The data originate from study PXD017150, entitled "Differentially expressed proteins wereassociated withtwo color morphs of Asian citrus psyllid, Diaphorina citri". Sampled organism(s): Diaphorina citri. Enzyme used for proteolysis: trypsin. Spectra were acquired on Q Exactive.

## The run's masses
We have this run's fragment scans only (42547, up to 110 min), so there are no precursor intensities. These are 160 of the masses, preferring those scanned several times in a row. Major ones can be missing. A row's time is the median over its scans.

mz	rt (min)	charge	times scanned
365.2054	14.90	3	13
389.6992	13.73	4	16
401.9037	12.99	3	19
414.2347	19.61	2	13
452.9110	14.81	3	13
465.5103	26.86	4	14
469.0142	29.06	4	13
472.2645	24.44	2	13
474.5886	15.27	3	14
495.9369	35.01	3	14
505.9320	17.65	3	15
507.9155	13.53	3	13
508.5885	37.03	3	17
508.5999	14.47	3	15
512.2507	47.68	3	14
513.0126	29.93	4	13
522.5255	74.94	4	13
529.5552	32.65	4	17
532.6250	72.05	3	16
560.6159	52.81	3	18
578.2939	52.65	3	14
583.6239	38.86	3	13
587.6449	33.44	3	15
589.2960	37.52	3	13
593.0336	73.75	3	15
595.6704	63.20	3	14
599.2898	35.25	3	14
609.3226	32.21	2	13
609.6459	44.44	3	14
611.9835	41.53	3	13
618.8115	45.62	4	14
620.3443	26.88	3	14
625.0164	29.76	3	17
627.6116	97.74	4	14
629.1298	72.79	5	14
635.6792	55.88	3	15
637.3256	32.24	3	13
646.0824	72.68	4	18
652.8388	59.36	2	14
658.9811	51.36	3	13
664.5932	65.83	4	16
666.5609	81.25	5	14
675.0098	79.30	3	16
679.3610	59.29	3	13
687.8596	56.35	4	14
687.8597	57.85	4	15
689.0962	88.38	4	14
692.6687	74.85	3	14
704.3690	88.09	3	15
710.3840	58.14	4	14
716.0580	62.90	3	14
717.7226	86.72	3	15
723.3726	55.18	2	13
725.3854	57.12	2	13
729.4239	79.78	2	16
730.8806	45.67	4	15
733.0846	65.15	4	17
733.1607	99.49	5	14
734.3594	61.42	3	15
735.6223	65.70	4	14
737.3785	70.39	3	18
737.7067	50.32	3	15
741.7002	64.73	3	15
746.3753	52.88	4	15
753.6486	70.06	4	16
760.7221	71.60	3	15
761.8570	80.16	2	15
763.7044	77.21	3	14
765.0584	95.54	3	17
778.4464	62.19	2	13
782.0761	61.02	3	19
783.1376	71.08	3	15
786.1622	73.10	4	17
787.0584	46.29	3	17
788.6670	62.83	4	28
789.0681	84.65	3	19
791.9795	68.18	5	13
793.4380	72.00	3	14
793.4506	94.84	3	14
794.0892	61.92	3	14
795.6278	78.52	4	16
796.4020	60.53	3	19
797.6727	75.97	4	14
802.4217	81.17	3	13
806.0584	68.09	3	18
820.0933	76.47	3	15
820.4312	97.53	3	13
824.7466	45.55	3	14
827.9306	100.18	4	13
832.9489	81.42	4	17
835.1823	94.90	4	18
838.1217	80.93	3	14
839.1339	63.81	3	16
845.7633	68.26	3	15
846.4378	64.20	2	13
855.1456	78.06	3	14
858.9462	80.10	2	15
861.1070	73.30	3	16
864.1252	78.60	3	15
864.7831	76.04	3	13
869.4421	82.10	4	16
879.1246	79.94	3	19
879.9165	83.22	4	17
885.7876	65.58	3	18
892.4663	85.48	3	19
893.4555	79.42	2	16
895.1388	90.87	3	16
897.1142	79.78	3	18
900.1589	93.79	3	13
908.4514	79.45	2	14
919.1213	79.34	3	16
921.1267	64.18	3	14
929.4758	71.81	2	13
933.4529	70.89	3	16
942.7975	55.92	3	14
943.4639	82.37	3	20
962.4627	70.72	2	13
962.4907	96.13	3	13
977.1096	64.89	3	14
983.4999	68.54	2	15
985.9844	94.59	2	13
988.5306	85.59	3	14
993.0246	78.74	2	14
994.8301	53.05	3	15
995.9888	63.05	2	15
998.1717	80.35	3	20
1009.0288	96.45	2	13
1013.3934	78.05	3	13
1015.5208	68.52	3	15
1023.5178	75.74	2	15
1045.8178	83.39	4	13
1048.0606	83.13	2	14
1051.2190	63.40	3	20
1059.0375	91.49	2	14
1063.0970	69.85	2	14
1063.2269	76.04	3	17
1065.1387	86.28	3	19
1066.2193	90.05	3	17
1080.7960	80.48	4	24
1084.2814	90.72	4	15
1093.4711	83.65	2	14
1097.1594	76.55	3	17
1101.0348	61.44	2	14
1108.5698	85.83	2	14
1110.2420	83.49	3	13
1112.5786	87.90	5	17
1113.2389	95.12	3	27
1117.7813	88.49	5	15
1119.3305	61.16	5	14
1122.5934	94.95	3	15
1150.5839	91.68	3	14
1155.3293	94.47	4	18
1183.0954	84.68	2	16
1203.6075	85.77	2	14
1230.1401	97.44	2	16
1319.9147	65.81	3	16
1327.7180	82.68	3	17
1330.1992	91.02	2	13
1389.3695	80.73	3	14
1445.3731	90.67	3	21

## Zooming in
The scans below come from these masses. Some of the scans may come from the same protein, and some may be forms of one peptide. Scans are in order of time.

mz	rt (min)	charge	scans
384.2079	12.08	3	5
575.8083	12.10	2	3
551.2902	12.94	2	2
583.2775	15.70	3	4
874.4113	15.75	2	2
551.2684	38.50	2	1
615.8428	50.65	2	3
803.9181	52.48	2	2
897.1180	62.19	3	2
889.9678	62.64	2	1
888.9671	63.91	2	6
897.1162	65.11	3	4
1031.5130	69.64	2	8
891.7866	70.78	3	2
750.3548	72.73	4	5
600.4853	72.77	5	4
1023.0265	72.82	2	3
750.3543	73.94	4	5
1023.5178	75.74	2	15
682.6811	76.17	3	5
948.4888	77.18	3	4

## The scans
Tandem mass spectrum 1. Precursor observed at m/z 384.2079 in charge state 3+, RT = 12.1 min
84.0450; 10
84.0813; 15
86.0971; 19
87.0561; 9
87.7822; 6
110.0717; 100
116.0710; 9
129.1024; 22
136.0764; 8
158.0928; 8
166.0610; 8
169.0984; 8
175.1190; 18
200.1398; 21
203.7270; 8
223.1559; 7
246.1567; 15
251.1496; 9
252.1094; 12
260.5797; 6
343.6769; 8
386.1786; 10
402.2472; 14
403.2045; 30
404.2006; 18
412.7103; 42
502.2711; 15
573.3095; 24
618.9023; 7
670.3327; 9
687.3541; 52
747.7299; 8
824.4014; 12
Peak identities:
y1	175.1190
y3	403.2045
y4	502.2711
y5	573.3095
y6	687.3541
y7	824.4014
y7^2	412.7103
y1-NH3	158.0928
y3-NH3	386.1786
y6-NH3	670.3327
y7-NH3^2	404.2006
IH-CO internal	223.1559
IH internal	251.1496
HN internal	252.1094
Imm-L/I	86.0971
Imm-N	87.0561
Imm-H	110.0717
Sequence: VNIHNAVNNR (99%)
From: Allergen Cr-PI (LOC103514781, A0A1S4EI64)

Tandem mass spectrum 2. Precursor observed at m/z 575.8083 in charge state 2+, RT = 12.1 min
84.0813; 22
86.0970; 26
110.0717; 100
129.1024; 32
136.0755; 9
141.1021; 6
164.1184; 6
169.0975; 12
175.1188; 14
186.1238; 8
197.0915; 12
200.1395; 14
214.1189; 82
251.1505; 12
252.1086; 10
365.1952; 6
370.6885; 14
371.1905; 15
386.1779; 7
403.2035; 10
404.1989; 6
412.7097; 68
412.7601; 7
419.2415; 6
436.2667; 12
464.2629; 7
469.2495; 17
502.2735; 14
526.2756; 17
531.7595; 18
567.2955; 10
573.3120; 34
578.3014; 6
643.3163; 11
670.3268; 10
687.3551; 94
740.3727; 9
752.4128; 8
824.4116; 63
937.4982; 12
Same neutral mass as scan 1, at another charge and at about the same time. Recurring here: scan 1's y1, y3, y4, y5, y6, y7 and y7^2.
Peak identities:
y1	175.1188
y3	403.2035
y4	502.2735
y5	573.3120
y6	687.3551
y7	824.4116
y7^2	412.7097
y8	937.4982
y8^2	469.2495
y9^2	526.2756
b2	214.1189
b4	464.2629
b5	578.3014
y3-NH3	386.1779
y6-NH3	670.3268
y7-NH3^2	404.1989
b2-NH3	197.0915
a2	186.1238
a4	436.2667
parent-NH3^2	567.2955
IH internal	251.1505
HN internal	252.1086
NIH internal	365.1952
Imm-L/I	86.0970
Imm-H	110.0717
Sequence: VNIHNAVNNR (99%)
From: Allergen Cr-PI (LOC103514781, A0A1S4EI64)

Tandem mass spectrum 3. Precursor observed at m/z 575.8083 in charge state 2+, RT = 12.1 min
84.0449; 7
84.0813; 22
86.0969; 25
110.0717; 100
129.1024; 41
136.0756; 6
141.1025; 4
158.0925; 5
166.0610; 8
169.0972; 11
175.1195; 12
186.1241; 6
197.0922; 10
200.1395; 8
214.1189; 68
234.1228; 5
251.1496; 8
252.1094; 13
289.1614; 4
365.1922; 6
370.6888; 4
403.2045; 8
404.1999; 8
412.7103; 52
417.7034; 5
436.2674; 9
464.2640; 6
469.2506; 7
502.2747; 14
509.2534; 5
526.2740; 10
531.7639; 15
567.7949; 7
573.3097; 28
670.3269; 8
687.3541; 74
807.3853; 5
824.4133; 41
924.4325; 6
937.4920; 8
Same precursor as scan 2 and at about the same time. Shared peaks include scan 2's y4, y5, y6, y7, y7^2, y8, y8^2 and y9^2.
Peak identities:
y1	175.1195
y2	289.1614
y3	403.2045
y4	502.2747
y5	573.3097
y6	687.3541
y7	824.4133
y7^2	412.7103
y8	937.4920
y8^2	469.2506
y9^2	526.2740
b2	214.1189
b4	464.2640
y1-NH3	158.0925
y6-NH3	670.3269
y7-NH3	807.3853
y7-NH3^2	404.1999
b2-NH3	197.0922
a2	186.1241
a4	436.2674
IH internal	251.1496
HN internal	252.1094
NIH internal	365.1922
Imm-L/I	86.0969
Imm-H	110.0717
Sequence: VNIHNAVNNR (99%)
From: Allergen Cr-PI (LOC103514781, A0A1S4EI64)

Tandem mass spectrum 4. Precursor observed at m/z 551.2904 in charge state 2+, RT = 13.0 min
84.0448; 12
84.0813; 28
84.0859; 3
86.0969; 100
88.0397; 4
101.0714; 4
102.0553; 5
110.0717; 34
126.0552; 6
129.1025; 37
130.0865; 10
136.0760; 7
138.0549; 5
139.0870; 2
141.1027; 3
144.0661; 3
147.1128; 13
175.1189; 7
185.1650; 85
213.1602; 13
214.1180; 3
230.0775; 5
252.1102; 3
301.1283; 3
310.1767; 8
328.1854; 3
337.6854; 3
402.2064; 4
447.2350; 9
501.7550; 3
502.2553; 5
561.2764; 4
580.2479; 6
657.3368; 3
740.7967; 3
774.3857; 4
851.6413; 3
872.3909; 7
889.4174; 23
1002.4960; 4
Peak identities:
y1	147.1128
y2	310.1767
y3	447.2350
y4	561.2764
y6	774.3857
y7	889.4174
y8	1002.4960
y8^2	501.7550
b2	213.1602
b3	328.1854
y1-H2O	129.1025
y1-NH3	130.0865
y7-NH3	872.3909
a2	185.1650
NV internal	214.1180
N(deam)N internal	230.0775
NH internal	252.1102
HY internal	301.1283
Imm-K-NH3	84.0813
Imm-L/I	86.0969
Imm-H	110.0717
Imm-Y	136.0760
Sequence: VIN(deam)NVNHYK (99%)
From: Allergen Cr-PI (LOC103514781, A0A1S4EI64)

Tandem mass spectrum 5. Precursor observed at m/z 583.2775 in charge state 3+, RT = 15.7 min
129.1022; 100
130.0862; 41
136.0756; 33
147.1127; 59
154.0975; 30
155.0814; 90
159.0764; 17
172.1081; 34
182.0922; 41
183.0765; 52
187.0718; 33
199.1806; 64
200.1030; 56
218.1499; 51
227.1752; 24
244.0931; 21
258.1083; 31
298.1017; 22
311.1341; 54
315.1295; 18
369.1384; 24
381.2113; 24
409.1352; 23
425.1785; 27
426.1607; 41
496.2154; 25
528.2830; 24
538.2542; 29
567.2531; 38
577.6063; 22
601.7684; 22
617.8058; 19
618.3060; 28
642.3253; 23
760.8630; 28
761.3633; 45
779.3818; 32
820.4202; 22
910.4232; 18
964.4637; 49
Peak identities:
y1	147.1127
y2	218.1499
y3	381.2113
y4	528.2830
y5	642.3253
y6	779.3818
y8	964.4637
y11^2	617.8058
b2	200.1030
y1-H2O	129.1022
y1-NH3	130.0862
y9-NH3^2	538.2542
b2-H2O	182.0922
b2-NH3	183.0765
b3-NH3	311.1341
b4-H2O	425.1785
b4-NH3	426.1607
b5-H2O	496.2154
b6-H2O	567.2531
b12-H2O^2	601.7684
a2	172.1081
parent-NH3^3	577.6063
DA-CO internal	159.0764
DA internal	187.0718
QD internal	244.0931
DAA internal	258.1083
AQD internal	315.1295
Imm-Y	136.0756
y11^2 isotope	618.3060
Sequence: QAQDAAAQGQHNFYAK (99%)
From: Allergen Cr-PI (LOC103514781, A0A1S4EI64)

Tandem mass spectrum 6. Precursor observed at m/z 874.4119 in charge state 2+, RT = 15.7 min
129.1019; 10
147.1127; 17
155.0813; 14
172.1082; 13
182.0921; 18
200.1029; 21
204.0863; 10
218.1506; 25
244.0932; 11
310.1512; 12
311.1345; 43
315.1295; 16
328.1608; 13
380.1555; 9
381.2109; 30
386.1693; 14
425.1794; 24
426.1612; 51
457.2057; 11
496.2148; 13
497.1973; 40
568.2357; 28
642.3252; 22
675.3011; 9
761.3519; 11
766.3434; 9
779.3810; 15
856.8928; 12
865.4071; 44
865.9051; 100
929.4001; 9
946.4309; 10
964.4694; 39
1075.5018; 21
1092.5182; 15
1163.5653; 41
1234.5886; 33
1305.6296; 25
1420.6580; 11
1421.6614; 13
The same neutral mass as scan 5, in a different charge state and at about the same time. Recurring here: scan 5's b2, y1, y2, y3, y5, y6 and y8.
Peak identities:
y1	147.1127
y2	218.1506
y3	381.2109
y5	642.3252
y6	779.3810
y8	964.4694
y9	1092.5182
y10	1163.5653
y11	1234.5886
y12	1305.6296
y13	1420.6580
b2	200.1029
b3	328.1608
y1-H2O	129.1019
y9-NH3	1075.5018
b2-H2O	182.0921
b3-H2O	310.1512
b3-NH3	311.1345
b4-H2O	425.1794
b4-NH3	426.1612
b5-H2O	496.2148
b5-NH3	497.1973
b6-NH3	568.2357
b8-H2O	766.3434
b13-H2O^2	675.3011
a2	172.1082
parent-H2O^2	865.4071
parent-NH3^2	865.9051
QD internal	244.0932
AQD internal	315.1295
AQDA internal	386.1693
y13 isotope	1421.6614
Sequence: QAQDAAAQGQHNFYAK (99%)
From: Allergen Cr-PI (LOC103514781, A0A1S4EI64)

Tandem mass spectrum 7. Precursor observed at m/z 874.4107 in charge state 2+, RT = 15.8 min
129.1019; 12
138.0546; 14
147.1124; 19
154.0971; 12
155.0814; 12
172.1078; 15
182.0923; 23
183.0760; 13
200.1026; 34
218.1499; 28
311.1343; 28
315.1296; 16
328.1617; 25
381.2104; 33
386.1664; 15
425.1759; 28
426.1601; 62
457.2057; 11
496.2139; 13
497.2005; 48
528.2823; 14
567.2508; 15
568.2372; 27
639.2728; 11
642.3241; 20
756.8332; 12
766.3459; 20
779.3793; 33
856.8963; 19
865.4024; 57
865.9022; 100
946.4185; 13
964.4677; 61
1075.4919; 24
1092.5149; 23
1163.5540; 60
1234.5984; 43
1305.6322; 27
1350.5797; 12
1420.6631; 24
The same precursor as scan 6 and at about the same time. Recurring here: that scan's y5, y6, y8, y9, y10, y11, y12 and y13.
Peak identities:
y1	147.1124
y2	218.1499
y3	381.2104
y4	528.2823
y5	642.3241
y6	779.3793
y8	964.4677
y9	1092.5149
y10	1163.5540
y11	1234.5984
y12	1305.6322
y13	1420.6631
b2	200.1026
b3	328.1617
y1-H2O	129.1019
y9-NH3	1075.4919
b2-H2O	182.0923
b2-NH3	183.0760
b3-NH3	311.1343
b4-H2O	425.1759
b4-NH3	426.1601
b5-H2O	496.2139
b5-NH3	497.2005
b6-H2O	567.2508
b6-NH3	568.2372
b7-NH3	639.2728
b8-H2O	766.3459
b13-NH3	1350.5797
b14-H2O^2	756.8332
a2	172.1078
parent-H2O^2	865.4024
parent-NH3^2	865.9022
AQD internal	315.1296
AQDA internal	386.1664
Sequence: QAQDAAAQGQHNFYAK (99%)
From: Allergen Cr-PI (LOC103514781, A0A1S4EI64)

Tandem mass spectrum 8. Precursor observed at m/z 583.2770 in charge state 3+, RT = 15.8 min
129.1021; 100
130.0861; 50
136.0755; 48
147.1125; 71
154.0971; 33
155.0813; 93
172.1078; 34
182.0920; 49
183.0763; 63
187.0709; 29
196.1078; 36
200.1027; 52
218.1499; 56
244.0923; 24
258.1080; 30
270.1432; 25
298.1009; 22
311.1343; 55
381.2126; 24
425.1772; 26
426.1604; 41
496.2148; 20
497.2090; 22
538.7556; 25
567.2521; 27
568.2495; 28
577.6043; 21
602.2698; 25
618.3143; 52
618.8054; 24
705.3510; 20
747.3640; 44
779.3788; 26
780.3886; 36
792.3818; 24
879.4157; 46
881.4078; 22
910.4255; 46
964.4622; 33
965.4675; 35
The same neutral mass as scan 6, at another charge and at about the same time. Shared peaks include scan 6's b2, y1, y2, y3, y6 and y8.
Peak identities:
y1	147.1125
y2	218.1499
y3	381.2126
y6	779.3788
y8	964.4622
b2	200.1027
y1-H2O	129.1021
y1-NH3	130.0861
b2-H2O	182.0920
b2-NH3	183.0763
b3-NH3	311.1343
b4-H2O	425.1772
b4-NH3	426.1604
b5-H2O	496.2148
b6-H2O	567.2521
a2	172.1078
parent-NH3^3	577.6043
DA internal	187.0709
QD internal	244.0923
DAA internal	258.1080
Imm-Y	136.0755
y8 isotope	965.4675
Sequence: QAQDAAAQGQHNFYAK (90%)
From: Allergen Cr-PI (LOC103514781, A0A1S4EI64)

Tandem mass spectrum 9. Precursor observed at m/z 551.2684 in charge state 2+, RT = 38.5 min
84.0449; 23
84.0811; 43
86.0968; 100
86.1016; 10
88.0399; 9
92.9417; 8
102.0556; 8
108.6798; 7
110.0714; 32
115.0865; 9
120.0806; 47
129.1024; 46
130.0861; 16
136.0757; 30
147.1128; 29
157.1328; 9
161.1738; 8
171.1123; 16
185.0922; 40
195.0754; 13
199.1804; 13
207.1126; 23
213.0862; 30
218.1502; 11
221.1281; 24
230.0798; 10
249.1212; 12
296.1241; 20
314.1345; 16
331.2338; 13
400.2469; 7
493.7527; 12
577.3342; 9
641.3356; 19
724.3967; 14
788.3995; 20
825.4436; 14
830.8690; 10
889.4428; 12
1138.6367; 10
Peak identities:
y1	147.1128
y2	218.1502
y3	331.2338
y5	641.3356
y6	788.3995
y7	889.4428
y8^2	493.7527
b2	213.0862
b3	314.1345
y1-H2O	129.1024
y1-NH3	130.0861
y5-CH4SO	577.3342
b2-H2O	195.0754
b3-H2O	296.1241
a1	88.0399
a2	185.0922
TF-CO internal	221.1281
TF internal	249.1212
Imm-K-NH3	84.0811
Imm-L/I	86.0968
Imm-F	120.0806
Imm-Y	136.0757
Sequence: DPTFYM(ox)IAK (99%)
From: Allergen Cr-PI (LOC103514781, A0A1S4EI64)

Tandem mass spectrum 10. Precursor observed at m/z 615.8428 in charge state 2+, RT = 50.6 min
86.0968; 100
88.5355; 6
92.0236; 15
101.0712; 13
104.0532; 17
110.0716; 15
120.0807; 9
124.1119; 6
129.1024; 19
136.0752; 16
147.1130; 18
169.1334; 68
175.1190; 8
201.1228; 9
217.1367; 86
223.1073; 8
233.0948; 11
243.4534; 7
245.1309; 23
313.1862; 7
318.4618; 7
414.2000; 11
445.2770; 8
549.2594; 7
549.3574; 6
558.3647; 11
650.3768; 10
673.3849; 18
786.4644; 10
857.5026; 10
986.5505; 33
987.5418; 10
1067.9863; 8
Peak identities:
y1	147.1130
y4	445.2770
y5	558.3647
y6	673.3849
y7	786.4644
y8	857.5026
y9	986.5505
b2	245.1309
y1-H2O	129.1024
a2	217.1367
DLNA internal	414.2000
Imm-L/I	86.0968
Imm-M	104.0532
Sequence: IMEAIDLNAIK (99%)
From: Allergen Cr-PI (LOC103514781, A0A1S4EI64)

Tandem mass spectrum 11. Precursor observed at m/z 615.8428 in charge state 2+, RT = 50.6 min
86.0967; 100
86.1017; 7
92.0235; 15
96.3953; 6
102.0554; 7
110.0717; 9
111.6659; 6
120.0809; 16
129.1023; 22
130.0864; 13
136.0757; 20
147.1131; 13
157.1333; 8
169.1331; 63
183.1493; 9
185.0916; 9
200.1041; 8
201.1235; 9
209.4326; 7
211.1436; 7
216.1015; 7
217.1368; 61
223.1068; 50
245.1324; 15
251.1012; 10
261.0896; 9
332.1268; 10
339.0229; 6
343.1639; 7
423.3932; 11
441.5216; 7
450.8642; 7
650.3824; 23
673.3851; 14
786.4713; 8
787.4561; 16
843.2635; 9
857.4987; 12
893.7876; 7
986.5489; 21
The same precursor as scan 10 and at about the same time. Recurring here: that scan's b2, y1, y6, y7, y8 and y9.
Peak identities:
y1	147.1131
y6	673.3851
y7	786.4713
y8	857.4987
y9	986.5489
b2	245.1324
y1-H2O	129.1023
y1-NH3	130.0864
a2	217.1368
MEA internal	332.1268
Imm-L/I	86.0967
Imm-E	102.0554
Sequence: IMEAIDLNAIK (99%)
From: Allergen Cr-PI (LOC103514781, A0A1S4EI64)

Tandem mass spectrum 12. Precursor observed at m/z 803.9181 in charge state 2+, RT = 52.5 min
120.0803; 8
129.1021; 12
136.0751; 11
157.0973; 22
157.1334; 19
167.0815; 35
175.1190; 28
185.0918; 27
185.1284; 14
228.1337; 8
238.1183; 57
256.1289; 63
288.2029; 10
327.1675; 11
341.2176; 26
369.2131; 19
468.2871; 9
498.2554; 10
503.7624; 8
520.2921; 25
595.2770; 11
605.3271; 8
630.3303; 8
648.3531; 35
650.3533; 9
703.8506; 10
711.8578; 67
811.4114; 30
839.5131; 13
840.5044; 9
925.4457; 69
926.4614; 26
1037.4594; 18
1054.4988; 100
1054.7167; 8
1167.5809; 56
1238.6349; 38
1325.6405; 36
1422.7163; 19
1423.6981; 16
Peak identities:
y1	175.1190
y2	288.2029
y4	520.2921
y5	648.3531
y6	811.4114
y7	925.4457
y8	1054.4988
y9	1167.5809
y10	1238.6349
y11	1325.6405
y12	1422.7163
y12^2	711.8578
b2	185.1284
b4	369.2131
y8-NH3	1037.4594
a2	157.1334
a4	341.2176
PS-CO internal	157.0973
PS-H2O internal	167.0815
PS internal	185.0918
APS-H2O internal	238.1183
APS internal	256.1289
APSA internal	327.1675
PSALE internal	498.2554
Imm-Y	136.0751
Sequence: LAPSALENYQTMLR (99%)
From: Allergen Cr-PI (LOC103514781, A0A1S4EI64)

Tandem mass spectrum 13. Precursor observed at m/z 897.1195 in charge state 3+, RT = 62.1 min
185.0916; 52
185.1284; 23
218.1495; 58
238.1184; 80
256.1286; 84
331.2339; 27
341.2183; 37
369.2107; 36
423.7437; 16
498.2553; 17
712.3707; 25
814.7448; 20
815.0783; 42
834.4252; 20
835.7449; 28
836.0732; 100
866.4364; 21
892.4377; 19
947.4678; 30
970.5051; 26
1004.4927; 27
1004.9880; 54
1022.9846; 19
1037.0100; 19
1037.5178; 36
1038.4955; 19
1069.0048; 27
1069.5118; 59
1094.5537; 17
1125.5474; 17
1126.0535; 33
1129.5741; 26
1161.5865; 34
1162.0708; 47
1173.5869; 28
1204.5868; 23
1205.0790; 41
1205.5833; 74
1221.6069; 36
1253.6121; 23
Peak identities:
y2	218.1495
y3	331.2339
y8	970.5051
y15^2	947.4678
y16^2	1004.4927
y17^2	1069.0048
y18^2	1125.5474
y20^2	1204.5868
y21^3	835.7449
b2	185.1284
b4	369.2107
y17-CH4SO^2	1037.0100
a4	341.2183
APS-H2O internal	238.1184
APS internal	256.1286
PSALE internal	498.2553
y16^2 isotope	1004.9880
y17-CH4SO^2 isotope	1037.5178
y17^2 isotope	1069.5118
y18^2 isotope	1126.0535
y20^2 isotope	1205.0790
y20^2 2nd isotope	1205.5833
Sequence: LAPSALENYQTM(ox)LRDPTFYMIAK (85%)
From: Allergen Cr-PI (LOC103514781, A0A1S4EI64)

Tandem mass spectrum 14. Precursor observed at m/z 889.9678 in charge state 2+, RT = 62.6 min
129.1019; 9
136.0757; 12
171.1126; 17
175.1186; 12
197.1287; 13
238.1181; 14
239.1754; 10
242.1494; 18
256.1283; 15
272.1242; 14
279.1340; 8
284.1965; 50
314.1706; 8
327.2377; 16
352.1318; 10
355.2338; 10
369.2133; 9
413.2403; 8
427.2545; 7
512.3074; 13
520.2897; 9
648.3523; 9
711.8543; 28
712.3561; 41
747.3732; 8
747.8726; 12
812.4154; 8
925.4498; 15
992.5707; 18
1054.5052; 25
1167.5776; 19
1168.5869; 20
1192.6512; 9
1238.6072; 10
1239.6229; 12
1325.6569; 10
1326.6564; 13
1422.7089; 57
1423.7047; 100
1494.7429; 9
Peak identities:
y1	175.1186
y4	520.2897
y5	648.3523
y7	925.4498
y8	1054.5052
y9	1167.5776
y10	1238.6072
y11	1325.6569
y12	1422.7089
y12^2	711.8543
y13^2	747.3732
b2	171.1126
b3	284.1965
b4	355.2338
b12-H2O	1239.6229
a4	327.2377
APS-H2O internal	238.1181
GLA internal	242.1494
APS internal	256.1283
ALE internal	314.1706
LAPS internal	369.2133
Imm-Y	136.0757
y12^2 isotope	712.3561
y13^2 isotope	747.8726
y9 isotope	1168.5869
y11 isotope	1326.6564
y12 isotope	1423.7047
Sequence: LGLAPSALENYQTMLR via the M+2 peak (90%)
From: Allergen Cr-PI (LOC103514781, A0A1S4EI64)

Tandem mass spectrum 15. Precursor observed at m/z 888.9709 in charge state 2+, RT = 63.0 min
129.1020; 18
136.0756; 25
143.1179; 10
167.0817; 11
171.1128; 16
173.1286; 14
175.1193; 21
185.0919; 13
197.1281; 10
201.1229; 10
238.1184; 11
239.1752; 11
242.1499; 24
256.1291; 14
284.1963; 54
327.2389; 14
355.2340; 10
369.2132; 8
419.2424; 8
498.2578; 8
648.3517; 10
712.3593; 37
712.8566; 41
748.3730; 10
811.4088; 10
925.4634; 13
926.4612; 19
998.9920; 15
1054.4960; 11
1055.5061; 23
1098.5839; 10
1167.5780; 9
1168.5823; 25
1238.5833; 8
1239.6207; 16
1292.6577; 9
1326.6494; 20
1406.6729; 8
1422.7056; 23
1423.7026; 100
Relative to scan 12, this peptide measures about 170.11 Da heavier. Recurring here: that scan's y1, y5, y6, y7, y8, y9 and y12. Shifted by that mass: that scan's b2 to 355.2340 (b4 here).
Peak identities:
y1	175.1193
y3	419.2424
y5	648.3517
y6	811.4088
y7	925.4634
y8	1054.4960
y9	1167.5780
y12	1422.7056
b2	171.1128
b3	284.1963
b4	355.2340
b12-H2O	1239.6207
a2	143.1179
a4	327.2389
APS-H2O internal	238.1184
GLA internal	242.1499
APS internal	256.1291
LAPS internal	369.2132
PSALE internal	498.2578
Imm-Y	136.0756
Sequence: LGLAPSALENYQTMLR (99%)
From: Allergen Cr-PI (LOC103514781, A0A1S4EI64)

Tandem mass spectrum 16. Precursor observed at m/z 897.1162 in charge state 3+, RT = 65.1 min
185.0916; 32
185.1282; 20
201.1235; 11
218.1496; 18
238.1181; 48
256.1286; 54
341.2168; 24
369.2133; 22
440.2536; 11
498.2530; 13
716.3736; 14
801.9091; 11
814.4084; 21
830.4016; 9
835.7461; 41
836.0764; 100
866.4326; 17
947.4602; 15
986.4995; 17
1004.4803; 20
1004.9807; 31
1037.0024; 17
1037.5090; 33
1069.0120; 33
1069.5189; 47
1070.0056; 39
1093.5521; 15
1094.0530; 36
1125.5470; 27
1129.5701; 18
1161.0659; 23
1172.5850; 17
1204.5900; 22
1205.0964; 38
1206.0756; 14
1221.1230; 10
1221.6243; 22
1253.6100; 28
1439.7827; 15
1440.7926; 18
The same precursor as scan 13, but 3 min later. A modification may sit on another residue here, which would move the fragments between the two sites. Recurring here: scan 13's b4, y2, y15^2, y16^2, y17^2, y18^2, y20^2 and y21^3.
Peak identities:
y2	218.1496
y8	986.4995
y13^2	801.9091
y15^2	947.4602
y16^2	1004.4803
y17^2	1069.0120
y18^2	1125.5470
y19^2	1161.0659
y20^2	1204.5900
y21^3	835.7461
b2	185.1282
b4	369.2133
b5	440.2536
y2-NH3	201.1235
y17-CH4SO^2	1037.0024
y18-CH4SO^2	1093.5521
y20-CH4SO^2	1172.5850
b10-H2O	1069.5189
a4	341.2168
APS-H2O internal	238.1181
APS internal	256.1286
PSALE internal	498.2530
y21^3 isotope	836.0764
y16^2 isotope	1004.9807
y17-CH4SO^2 isotope	1037.5090
y18-CH4SO^2 isotope	1094.0530
y20^2 isotope	1205.0964
Sequence: LAPSALENYQTMLRDPTFYM(ox)IAK (80%)
From: Allergen Cr-PI (LOC103514781, A0A1S4EI64), if the peptide is right

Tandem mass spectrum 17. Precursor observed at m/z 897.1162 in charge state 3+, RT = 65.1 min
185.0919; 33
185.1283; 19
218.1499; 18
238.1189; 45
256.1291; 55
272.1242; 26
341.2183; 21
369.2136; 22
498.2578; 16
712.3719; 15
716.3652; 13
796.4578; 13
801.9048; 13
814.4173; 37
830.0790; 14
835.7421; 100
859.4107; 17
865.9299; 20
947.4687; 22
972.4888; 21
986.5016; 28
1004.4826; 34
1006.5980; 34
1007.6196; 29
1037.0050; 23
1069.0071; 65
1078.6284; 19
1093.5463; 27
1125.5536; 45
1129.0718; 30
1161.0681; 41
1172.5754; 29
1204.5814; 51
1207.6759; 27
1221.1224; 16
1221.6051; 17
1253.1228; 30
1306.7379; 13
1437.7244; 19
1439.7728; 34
The same precursor as scan 13, but 3 min later. A modification may sit on another residue here, which would move the fragments between the two sites. Recurring here: that scan's b4, y2, y15^2, y16^2, y17^2, y18^2, y20^2 and y21^3.
Peak identities:
y2	218.1499
y8	986.5016
y13^2	801.9048
y14^2	865.9299
y15^2	947.4687
y16^2	1004.4826
y17^2	1069.0071
y18^2	1125.5536
y19^2	1161.0681
y20^2	1204.5814
y21^2	1253.1228
y21^3	835.7421
b2	185.1283
b4	369.2136
y16-CH4SO^2	972.4888
y17-CH4SO^2	1037.0050
y18-CH4SO^2	1093.5463
y19-CH4SO^2	1129.0718
a4	341.2183
APS-H2O internal	238.1189
APS internal	256.1291
PSALE internal	498.2578
Sequence: LAPSALENYQTMLRDPTFYM(ox)IAK (90%)
From: Allergen Cr-PI (LOC103514781, A0A1S4EI64)

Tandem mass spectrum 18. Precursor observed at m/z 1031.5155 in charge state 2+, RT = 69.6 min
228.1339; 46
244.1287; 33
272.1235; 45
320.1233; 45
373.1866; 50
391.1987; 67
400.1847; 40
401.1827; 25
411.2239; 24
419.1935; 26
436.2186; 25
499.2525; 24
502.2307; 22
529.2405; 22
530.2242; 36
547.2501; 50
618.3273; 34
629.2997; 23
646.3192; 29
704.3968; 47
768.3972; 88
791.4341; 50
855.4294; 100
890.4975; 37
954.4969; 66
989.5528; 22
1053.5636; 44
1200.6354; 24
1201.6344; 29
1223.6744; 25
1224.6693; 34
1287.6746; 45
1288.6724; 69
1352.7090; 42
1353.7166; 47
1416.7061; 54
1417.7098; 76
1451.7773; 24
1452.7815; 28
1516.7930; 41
Peak identities:
y3	411.2239
y6	768.3972
y7	855.4294
y8	954.4969
y9	1053.5636
y10	1200.6354
y11	1287.6746
y12	1416.7061
b3	320.1233
b4	419.1935
b5	547.2501
b6	646.3192
y6-CH4SO	704.3968
y7-CH4SO	791.4341
y8-CH4SO	890.4975
y11-CH4SO	1223.6744
y12-CH4SO	1352.7090
y13-CH4SO	1451.7773
b4-H2O	401.1827
b5-H2O	529.2405
b5-NH3	530.2242
b6-NH3	629.2997
a4	391.1987
a6	618.3273
VQ internal	228.1339
N(deam)GV internal	272.1235
N(deam)GVQ internal	400.1847
y10 isotope	1201.6344
y11-CH4SO isotope	1224.6693
y11 isotope	1288.6724
y12-CH4SO isotope	1353.7166
y12 isotope	1417.7098
y13-CH4SO isotope	1452.7815
Sequence: FN(deam)GVQVESFVVSPLM(ox)TYK (95%)
From: Allergen Cr-PI (LOC103514781, A0A1S4EI64)

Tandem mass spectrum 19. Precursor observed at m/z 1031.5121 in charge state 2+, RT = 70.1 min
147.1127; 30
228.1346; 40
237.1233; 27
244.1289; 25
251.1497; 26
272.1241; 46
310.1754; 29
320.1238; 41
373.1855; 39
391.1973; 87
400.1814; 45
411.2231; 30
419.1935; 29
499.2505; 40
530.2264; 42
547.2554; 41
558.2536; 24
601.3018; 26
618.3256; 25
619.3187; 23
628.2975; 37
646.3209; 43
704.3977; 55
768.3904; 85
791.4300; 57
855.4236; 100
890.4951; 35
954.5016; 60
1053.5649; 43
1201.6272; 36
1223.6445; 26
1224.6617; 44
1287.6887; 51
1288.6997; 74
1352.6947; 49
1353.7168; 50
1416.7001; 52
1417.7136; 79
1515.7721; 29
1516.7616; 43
Same precursor as scan 18. The peaks in common include that scan's b6, y3, y6, y7, y8, y9, y11 and y12.
Peak identities:
y1	147.1127
y2	310.1754
y3	411.2231
y4	558.2536
y6	768.3904
y7	855.4236
y8	954.5016
y9	1053.5649
y11	1287.6887
y12	1416.7001
y13	1515.7721
b3	320.1238
b4	419.1935
b5	547.2554
b6	646.3209
y6-CH4SO	704.3977
y7-CH4SO	791.4300
y8-CH4SO	890.4951
b5-NH3	530.2264
b6-H2O	628.2975
a4	391.1973
a6	618.3256
VQ internal	228.1346
N(deam)GV internal	272.1241
N(deam)GVQ internal	400.1814
y11 isotope	1288.6997
y12 isotope	1417.7136
Sequence: FN(deam)GVQVESFVVSPLM(ox)TYK (95%)
From: Allergen Cr-PI (LOC103514781, A0A1S4EI64)

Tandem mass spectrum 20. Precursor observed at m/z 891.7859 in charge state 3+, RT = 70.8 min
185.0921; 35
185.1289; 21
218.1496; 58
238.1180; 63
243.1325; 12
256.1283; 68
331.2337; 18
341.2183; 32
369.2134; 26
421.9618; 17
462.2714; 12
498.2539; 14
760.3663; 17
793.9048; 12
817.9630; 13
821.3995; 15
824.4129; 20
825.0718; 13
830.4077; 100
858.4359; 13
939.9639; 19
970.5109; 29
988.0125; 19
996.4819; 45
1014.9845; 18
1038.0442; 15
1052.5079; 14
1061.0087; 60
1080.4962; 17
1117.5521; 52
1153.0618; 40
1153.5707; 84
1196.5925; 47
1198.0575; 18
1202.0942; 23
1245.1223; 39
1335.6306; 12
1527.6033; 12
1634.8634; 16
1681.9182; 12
Against scan 17, the neutral mass is about 15.99 Da lighter. Recurring here: scan 17's b2, b4 and y2. Shifted by that mass, divided by the ion's charge: scan 17's y8 to 970.5109, y13^2 to 793.9048, y16^2 to 996.4819, y17^2 to 1061.0087, y18^2 to 1117.5521.
Peak identities:
y2	218.1496
y3	331.2337
y4	462.2714
y8	970.5109
y13^2	793.9048
y16^2	996.4819
y17^2	1061.0087
y18^2	1117.5521
y19^2	1153.0618
y20^2	1196.5925
y21^2	1245.1223
y21^3	830.4077
b2	185.1289
b4	369.2134
y17-NH3^2	1052.5079
a4	341.2183
PS internal	185.0921
APS-H2O internal	238.1180
LE internal	243.1325
APS internal	256.1283
PSALE internal	498.2539
y19^2 isotope	1153.5707
Sequence: LAPSALENYQTMLRDPTFYMIAK (99%)
From: Allergen Cr-PI (LOC103514781, A0A1S4EI64)

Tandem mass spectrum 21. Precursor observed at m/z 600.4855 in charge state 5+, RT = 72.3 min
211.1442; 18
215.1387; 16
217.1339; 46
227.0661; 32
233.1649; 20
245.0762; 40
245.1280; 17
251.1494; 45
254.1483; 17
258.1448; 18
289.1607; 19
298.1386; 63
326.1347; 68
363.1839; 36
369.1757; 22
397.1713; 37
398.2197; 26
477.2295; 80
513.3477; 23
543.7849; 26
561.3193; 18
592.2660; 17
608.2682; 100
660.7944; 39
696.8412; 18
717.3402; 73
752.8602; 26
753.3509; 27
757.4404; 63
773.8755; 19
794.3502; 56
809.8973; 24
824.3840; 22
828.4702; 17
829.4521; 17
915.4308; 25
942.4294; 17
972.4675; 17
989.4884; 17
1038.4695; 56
Peak identities:
y3	363.1839
y4	477.2295
y5	608.2682
y6	794.3502
y8	1038.4695
y14^2	915.4308
y19^3	824.3840
b2	245.0762
y2-H2O	258.1448
b2-H2O	227.0661
b3-H2O	326.1347
b4-H2O	397.1713
b7-H2O	753.3509
LP internal	211.1442
PF-CO internal	217.1339
PF internal	245.1280
HI internal	251.1494
Sequence: EDVALNENHFYQHIHLPFWMNSEK (90%)
From: Allergen Cr-PI (LOC103514781, A0A1S4EI64)

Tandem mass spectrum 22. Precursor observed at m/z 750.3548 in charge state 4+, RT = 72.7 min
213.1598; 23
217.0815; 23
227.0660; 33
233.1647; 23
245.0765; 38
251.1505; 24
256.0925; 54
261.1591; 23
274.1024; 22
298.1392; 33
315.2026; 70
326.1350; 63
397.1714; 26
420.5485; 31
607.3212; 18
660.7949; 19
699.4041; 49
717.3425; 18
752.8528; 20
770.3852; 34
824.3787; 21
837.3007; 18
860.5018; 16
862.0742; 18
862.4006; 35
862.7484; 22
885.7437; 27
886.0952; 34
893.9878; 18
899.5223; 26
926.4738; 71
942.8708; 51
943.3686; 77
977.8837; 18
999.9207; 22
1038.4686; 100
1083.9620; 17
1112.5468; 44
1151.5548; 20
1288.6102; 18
Same neutral mass as scan 21, in a different charge state and at about the same time. Recurring here: that scan's b2, y8 and y19^3.
Peak identities:
y8	1038.4686
y9	1151.5548
y10	1288.6102
y19^3	824.3787
y20^3	862.0742
y21^3	885.7437
b2	245.0765
b2-H2O	227.0660
b3-H2O	326.1350
b4-H2O	397.1714
a2	217.0815
Sequence: EDVALNENHFYQHIHLPFWMNSEK (90%)
From: Allergen Cr-PI (LOC103514781, A0A1S4EI64)

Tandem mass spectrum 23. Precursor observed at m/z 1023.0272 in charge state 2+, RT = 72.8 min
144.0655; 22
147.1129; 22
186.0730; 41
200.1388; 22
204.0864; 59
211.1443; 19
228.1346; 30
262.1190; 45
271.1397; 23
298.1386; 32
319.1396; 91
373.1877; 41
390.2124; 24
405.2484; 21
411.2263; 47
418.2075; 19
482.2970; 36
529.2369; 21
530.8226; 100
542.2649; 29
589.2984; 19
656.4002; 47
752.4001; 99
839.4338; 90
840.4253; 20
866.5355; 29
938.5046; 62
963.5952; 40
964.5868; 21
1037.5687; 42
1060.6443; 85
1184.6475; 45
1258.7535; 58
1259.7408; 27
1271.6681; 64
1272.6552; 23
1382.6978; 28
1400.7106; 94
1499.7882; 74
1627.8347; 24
Peak identities:
y1	147.1129
y3	411.2263
y4	542.2649
y6	752.4001
y7	839.4338
y8	938.5046
y9	1037.5687
y10	1184.6475
y11	1271.6681
y12	1400.7106
y13	1499.7882
y14	1627.8347
b2	262.1190
b3	319.1396
b4	418.2075
y12-H2O	1382.6978
b5-NH3	529.2369
a4	390.2124
VQ-CO internal	200.1388
PL internal	211.1443
VQ internal	228.1346
NGV internal	271.1397
Sequence: FNGVQVESFVVSPLMTYK (99%)
From: Allergen Cr-PI (LOC103514781, A0A1S4EI64)

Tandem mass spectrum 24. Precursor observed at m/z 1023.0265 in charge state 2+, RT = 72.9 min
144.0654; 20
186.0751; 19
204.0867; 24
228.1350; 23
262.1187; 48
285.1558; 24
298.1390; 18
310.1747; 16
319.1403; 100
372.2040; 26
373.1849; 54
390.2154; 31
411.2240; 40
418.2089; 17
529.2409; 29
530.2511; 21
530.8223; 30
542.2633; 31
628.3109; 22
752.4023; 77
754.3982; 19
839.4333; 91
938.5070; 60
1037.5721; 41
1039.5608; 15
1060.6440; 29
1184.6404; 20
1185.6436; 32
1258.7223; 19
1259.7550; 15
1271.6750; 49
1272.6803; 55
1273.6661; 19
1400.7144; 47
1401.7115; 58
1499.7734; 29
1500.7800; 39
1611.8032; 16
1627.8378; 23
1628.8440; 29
The same precursor as scan 23 and at about the same time. Recurring here: scan 23's y7, y8, y9, y10, y11, y12, y13 and y14.
Peak identities:
y2	310.1747
y3	411.2240
y4	542.2633
y6	752.4023
y7	839.4333
y8	938.5070
y9	1037.5721
y10	1184.6404
y11	1271.6750
y12	1400.7144
y13	1499.7734
y14	1627.8378
b2	262.1187
b3	319.1403
b4	418.2089
b5-NH3	529.2409
b6-NH3	628.3109
a4	390.2154
VQ internal	228.1350
GVQ internal	285.1558
y11 isotope	1272.6803
y12 isotope	1401.7115
y13 isotope	1500.7800
y14 isotope	1628.8440
Sequence: FNGVQVESFVVSPLMTYK (99%)
From: Allergen Cr-PI (LOC103514781, A0A1S4EI64)

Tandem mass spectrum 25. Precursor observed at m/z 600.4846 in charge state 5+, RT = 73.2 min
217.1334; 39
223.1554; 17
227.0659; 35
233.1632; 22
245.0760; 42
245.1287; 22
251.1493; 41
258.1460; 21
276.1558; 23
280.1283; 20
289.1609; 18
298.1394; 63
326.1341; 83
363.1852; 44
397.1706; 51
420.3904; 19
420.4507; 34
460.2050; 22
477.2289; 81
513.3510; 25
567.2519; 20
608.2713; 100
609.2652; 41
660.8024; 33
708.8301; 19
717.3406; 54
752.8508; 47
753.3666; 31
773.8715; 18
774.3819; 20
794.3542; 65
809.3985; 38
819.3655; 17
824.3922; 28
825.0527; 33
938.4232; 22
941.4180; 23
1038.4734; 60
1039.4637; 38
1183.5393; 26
The same neutral mass as scan 22, at another charge and at about the same time. The peaks in common include scan 22's b2, y8 and y19^3.
Peak identities:
y2	276.1558
y3	363.1852
y4	477.2289
y5	608.2713
y6	794.3542
y7	941.4180
y8	1038.4734
y19^3	824.3922
b2	245.0760
y2-H2O	258.1460
y4-NH3	460.2050
b2-H2O	227.0659
b3-H2O	326.1341
b4-H2O	397.1706
PF-CO internal	217.1334
HI-CO internal	223.1554
PF internal	245.1287
HI internal	251.1493
Sequence: EDVALNENHFYQHIHLPFWMNSEK (90%)
From: Allergen Cr-PI (LOC103514781, A0A1S4EI64)

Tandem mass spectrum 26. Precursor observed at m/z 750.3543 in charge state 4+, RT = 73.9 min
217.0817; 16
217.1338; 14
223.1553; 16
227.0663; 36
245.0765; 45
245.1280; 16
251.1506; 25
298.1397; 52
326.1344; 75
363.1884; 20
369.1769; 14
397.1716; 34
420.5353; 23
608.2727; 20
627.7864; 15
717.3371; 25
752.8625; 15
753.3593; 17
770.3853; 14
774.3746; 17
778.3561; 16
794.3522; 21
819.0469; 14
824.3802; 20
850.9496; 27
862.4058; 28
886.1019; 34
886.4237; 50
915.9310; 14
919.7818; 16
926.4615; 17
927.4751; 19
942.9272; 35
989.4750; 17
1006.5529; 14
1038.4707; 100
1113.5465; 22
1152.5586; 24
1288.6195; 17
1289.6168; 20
The same neutral mass as scan 25, in a different charge state. Recurring here: that scan's b2, y3, y5, y6, y8 and y19^3.
Peak identities:
y3	363.1884
y5	608.2727
y6	794.3522
y8	1038.4707
y10	1288.6195
y19^3	824.3802
b2	245.0765
b2-H2O	227.0663
b3-H2O	326.1344
b4-H2O	397.1716
a2	217.0817
PF-CO internal	217.1338
HI-CO internal	223.1553
PF internal	245.1280
HI internal	251.1506
y10 isotope	1289.6168
Sequence: EDVALNENHFYQHIHLPFWMNSEK (90%)
From: Allergen Cr-PI (LOC103514781, A0A1S4EI64)

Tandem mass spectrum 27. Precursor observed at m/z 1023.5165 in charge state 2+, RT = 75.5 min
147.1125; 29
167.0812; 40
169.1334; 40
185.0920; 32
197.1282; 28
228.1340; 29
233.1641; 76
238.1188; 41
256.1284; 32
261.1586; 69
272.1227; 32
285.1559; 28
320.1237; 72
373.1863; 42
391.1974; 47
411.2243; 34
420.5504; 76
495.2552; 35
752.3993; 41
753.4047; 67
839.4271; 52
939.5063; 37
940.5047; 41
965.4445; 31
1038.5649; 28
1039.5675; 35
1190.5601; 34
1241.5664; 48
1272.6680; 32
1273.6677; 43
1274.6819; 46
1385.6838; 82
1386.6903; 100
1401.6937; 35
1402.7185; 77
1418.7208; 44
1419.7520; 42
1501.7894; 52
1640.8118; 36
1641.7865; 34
Peak identities: no ion series assigned
Sequence: unassigned

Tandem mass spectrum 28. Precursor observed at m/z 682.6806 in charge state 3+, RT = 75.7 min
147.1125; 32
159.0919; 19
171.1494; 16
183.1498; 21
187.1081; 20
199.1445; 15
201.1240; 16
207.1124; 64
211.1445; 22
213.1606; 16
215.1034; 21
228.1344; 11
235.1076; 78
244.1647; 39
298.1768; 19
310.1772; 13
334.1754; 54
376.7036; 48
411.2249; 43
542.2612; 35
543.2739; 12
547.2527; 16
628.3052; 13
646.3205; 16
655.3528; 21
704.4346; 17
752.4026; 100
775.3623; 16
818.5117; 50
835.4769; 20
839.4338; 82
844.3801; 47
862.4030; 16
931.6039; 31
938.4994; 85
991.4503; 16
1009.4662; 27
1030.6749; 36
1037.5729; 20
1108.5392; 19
Against scan 23, the neutral mass is about 0.98 Da heavier. Recurring here: scan 23's y1, y3, y4, y6, y7, y8 and y9.
Peak identities:
y1	147.1125
y2	310.1772
y3	411.2249
y4	542.2612
y5	655.3528
y6	752.4026
y6^2	376.7036
y7	839.4338
y8	938.4994
y9	1037.5729
b5	547.2527
b6	646.3205
b7	775.3623
b8	862.4030
b9	1009.4662
b10	1108.5392
b6-H2O	628.3052
b8-H2O	844.3801
b9-H2O	991.4503
a2	235.1076
VV-CO internal	171.1494
PL-CO internal	183.1498
VS internal	187.1081
VV internal	199.1445
PL internal	211.1445
VQ internal	228.1344
SPL internal	298.1768
SFV internal	334.1754
Sequence: FN(deam)GVQVESFVVSPLMTYK (95%)
From: Allergen Cr-PI (LOC103514781, A0A1S4EI64)

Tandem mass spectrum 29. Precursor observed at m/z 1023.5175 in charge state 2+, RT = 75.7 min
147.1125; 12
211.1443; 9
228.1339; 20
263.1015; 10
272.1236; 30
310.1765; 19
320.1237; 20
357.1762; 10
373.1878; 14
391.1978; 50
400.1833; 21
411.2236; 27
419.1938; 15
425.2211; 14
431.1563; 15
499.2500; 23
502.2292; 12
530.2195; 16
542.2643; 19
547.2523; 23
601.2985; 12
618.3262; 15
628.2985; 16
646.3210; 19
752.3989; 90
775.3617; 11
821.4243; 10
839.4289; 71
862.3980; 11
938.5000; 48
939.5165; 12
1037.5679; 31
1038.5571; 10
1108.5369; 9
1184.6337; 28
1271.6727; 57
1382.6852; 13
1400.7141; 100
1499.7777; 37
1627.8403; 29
The same neutral mass as scan 28, at another charge and at about the same time. Shared peaks include that scan's y1, y2, y3, y4, y6, y7, y8 and y9.
Peak identities:
y1	147.1125
y2	310.1765
y3	411.2236
y4	542.2643
y6	752.3989
y7	839.4289
y8	938.5000
y9	1037.5679
y10	1184.6337
y11	1271.6727
y12	1400.7141
y13	1499.7777
y14	1627.8403
b2	263.1015
b3	320.1237
b4	419.1938
b5	547.2523
b6	646.3210
b7	775.3617
b8	862.3980
b10	1108.5369
y7-H2O	821.4243
y12-H2O	1382.6852
b5-NH3	530.2195
a4	391.1978
a6	618.3262
PL internal	211.1443
VQ internal	228.1339
N(deam)GV internal	272.1236
QVE internal	357.1762
N(deam)GVQ internal	400.1833
Sequence: FN(deam)GVQVESFVVSPLMTYK (98%)
From: Allergen Cr-PI (LOC103514781, A0A1S4EI64)

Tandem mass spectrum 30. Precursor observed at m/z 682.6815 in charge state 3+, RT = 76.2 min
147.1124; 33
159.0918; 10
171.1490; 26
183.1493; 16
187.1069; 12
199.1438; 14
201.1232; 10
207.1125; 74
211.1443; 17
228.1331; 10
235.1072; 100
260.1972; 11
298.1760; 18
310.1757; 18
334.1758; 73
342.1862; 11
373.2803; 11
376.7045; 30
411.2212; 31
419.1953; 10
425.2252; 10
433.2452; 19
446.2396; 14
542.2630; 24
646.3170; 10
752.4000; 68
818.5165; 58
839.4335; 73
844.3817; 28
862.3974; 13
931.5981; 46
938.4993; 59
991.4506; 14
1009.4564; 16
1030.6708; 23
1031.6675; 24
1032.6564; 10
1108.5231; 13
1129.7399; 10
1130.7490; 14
The same neutral mass as scan 29, in a different charge state and at about the same time. Shared peaks include scan 29's b10, y1, y2, y3, y4, y6, y7 and y8.
Peak identities:
y1	147.1124
y2	310.1757
y3	411.2212
y4	542.2630
y6	752.4000
y6^2	376.7045
y7	839.4335
y8	938.4993
b4	419.1953
b6	646.3170
b8	862.3974
b9	1009.4564
b10	1108.5231
b8-H2O	844.3817
b9-H2O	991.4506
a2	235.1072
VV-CO internal	171.1490
PL-CO internal	183.1493
VS internal	187.1069
VV internal	199.1438
PL internal	211.1443
VQ internal	228.1331
SPL internal	298.1760
SFV internal	334.1758
PLM internal	342.1862
SFVV internal	433.2452
Sequence: FN(deam)GVQVESFVVSPLMTYK (95%)
From: Allergen Cr-PI (LOC103514781, A0A1S4EI64)

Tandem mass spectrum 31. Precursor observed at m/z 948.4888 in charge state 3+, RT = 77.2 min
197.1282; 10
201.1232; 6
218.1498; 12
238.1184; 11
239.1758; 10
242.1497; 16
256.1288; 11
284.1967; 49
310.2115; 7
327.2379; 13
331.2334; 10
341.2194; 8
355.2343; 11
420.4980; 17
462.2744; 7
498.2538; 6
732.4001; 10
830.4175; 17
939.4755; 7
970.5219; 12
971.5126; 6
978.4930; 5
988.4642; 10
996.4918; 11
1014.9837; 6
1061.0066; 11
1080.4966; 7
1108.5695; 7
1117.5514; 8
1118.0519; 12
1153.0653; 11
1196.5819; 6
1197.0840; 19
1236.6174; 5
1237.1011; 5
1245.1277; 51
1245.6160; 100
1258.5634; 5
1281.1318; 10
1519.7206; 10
Against scan 20, this peptide measures about 170.11 Da heavier. Recurring here: that scan's y4, y8, y16^2, y17^2, y18^2, y19^2, y20^2 and y21^2. Moved by the same mass: scan 20's b2 to 355.2343 (b4 here).
Peak identities:
y2	218.1498
y3	331.2334
y4	462.2744
y8	970.5219
y15^2	939.4755
y16^2	996.4918
y17^2	1061.0066
y18^2	1117.5514
y19^2	1153.0653
y20^2	1196.5819
y21^2	1245.1277
b3	284.1967
b4	355.2343
y2-NH3	201.1232
y21-NH3^2	1236.6174
a4	327.2379
APS-H2O internal	238.1184
GLA internal	242.1497
APS internal	256.1288
PSALE internal	498.2538
y18^2 isotope	1118.0519
Sequence: LGLAPSALENYQTMLRDPTFYMIAK (99%)
From: Allergen Cr-PI (LOC103514781, A0A1S4EI64)

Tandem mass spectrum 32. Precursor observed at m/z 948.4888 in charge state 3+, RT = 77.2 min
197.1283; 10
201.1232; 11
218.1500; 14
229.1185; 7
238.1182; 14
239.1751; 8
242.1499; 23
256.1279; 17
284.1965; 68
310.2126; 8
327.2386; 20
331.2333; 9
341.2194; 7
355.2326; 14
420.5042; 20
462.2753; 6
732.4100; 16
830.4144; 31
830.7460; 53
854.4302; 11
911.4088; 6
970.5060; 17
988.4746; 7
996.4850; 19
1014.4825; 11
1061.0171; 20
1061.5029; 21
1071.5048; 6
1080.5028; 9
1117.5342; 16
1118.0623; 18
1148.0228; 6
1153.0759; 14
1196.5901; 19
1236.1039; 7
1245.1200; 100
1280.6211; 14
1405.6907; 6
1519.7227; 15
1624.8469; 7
The same precursor as scan 31 and at about the same time. Recurring here: scan 31's y4, y8, y16^2, y17^2, y18^2, y19^2, y20^2 and y21^2.
Peak identities:
y2	218.1500
y3	331.2333
y4	462.2753
y8	970.5060
y16^2	996.4850
y17^2	1061.0171
y18^2	1117.5342
y19^2	1153.0759
y20^2	1196.5901
y21^2	1245.1200
y22^2	1280.6211
b3	284.1965
b4	355.2326
y2-NH3	201.1232
y21-H2O^2	1236.1039
a4	327.2386
APS-H2O internal	238.1182
GLA internal	242.1499
APS internal	256.1279
Sequence: LGLAPSALENYQTMLRDPTFYMIAK (90%)
From: Allergen Cr-PI (LOC103514781, A0A1S4EI64)

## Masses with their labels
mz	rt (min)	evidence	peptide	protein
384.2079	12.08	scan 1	VNIHNAVNNR	Allergen Cr-PI (A0A1S4EI64)
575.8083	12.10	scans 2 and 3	VNIHNAVNNR	Allergen Cr-PI (A0A1S4EI64)
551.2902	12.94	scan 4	VIN(deam)NVNHYK	Allergen Cr-PI (A0A1S4EI64)
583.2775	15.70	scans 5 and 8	QAQDAAAQGQHNFYAK	Allergen Cr-PI (A0A1S4EI64)
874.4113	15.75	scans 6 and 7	QAQDAAAQGQHNFYAK	Allergen Cr-PI (A0A1S4EI64)
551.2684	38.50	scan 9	DPTFYM(ox)IAK	Allergen Cr-PI (A0A1S4EI64)
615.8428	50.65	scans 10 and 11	IMEAIDLNAIK	Allergen Cr-PI (A0A1S4EI64)
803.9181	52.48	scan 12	LAPSALENYQTMLR	Allergen Cr-PI (A0A1S4EI64)
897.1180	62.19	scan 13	LAPSALENYQTM(ox)LRDPTFYMIAK	Allergen Cr-PI (A0A1S4EI64)
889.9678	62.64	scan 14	LGLAPSALENYQTMLR via the M+2 peak	Allergen Cr-PI (A0A1S4EI64)
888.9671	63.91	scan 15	LGLAPSALENYQTMLR	Allergen Cr-PI (A0A1S4EI64)
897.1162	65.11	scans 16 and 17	LAPSALENYQTMLRDPTFYM(ox)IAK	Allergen Cr-PI (A0A1S4EI64)
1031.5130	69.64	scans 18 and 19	FN(deam)GVQVESFVVSPLM(ox)TYK	Allergen Cr-PI (A0A1S4EI64)
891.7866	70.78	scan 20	LAPSALENYQTMLRDPTFYMIAK	Allergen Cr-PI (A0A1S4EI64)
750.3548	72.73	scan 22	EDVALNENHFYQHIHLPFWMNSEK	Allergen Cr-PI (A0A1S4EI64)
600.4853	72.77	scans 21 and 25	EDVALNENHFYQHIHLPFWMNSEK	Allergen Cr-PI (A0A1S4EI64)
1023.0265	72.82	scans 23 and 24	FNGVQVESFVVSPLMTYK	Allergen Cr-PI (A0A1S4EI64)
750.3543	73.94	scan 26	EDVALNENHFYQHIHLPFWMNSEK	Allergen Cr-PI (A0A1S4EI64)
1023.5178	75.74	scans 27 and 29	FN(deam)GVQVESFVVSPLMTYK	Allergen Cr-PI (A0A1S4EI64)
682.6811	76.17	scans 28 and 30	FN(deam)GVQVESFVVSPLMTYK	Allergen Cr-PI (A0A1S4EI64)
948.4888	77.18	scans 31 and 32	LGLAPSALENYQTMLRDPTFYMIAK	Allergen Cr-PI (A0A1S4EI64)

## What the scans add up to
- Scans 1, 2, 3, 4, 5, 6, 7, 8, 9, 10, 11, 12, 13, 14, 15, 17, 18, 19, 20, 21, 22, 23, 24, 25, 26, 28, 29, 30, 31 and 32: 11 peptides of Allergen Cr-PI (LOC103514781, A0A1S4EI64). These scans cover residues 178-193, 225-248, 463-473, 528-552, 554-562, 576-593 and 598-607 of its 1078 residues. Scan 16 may belong here too.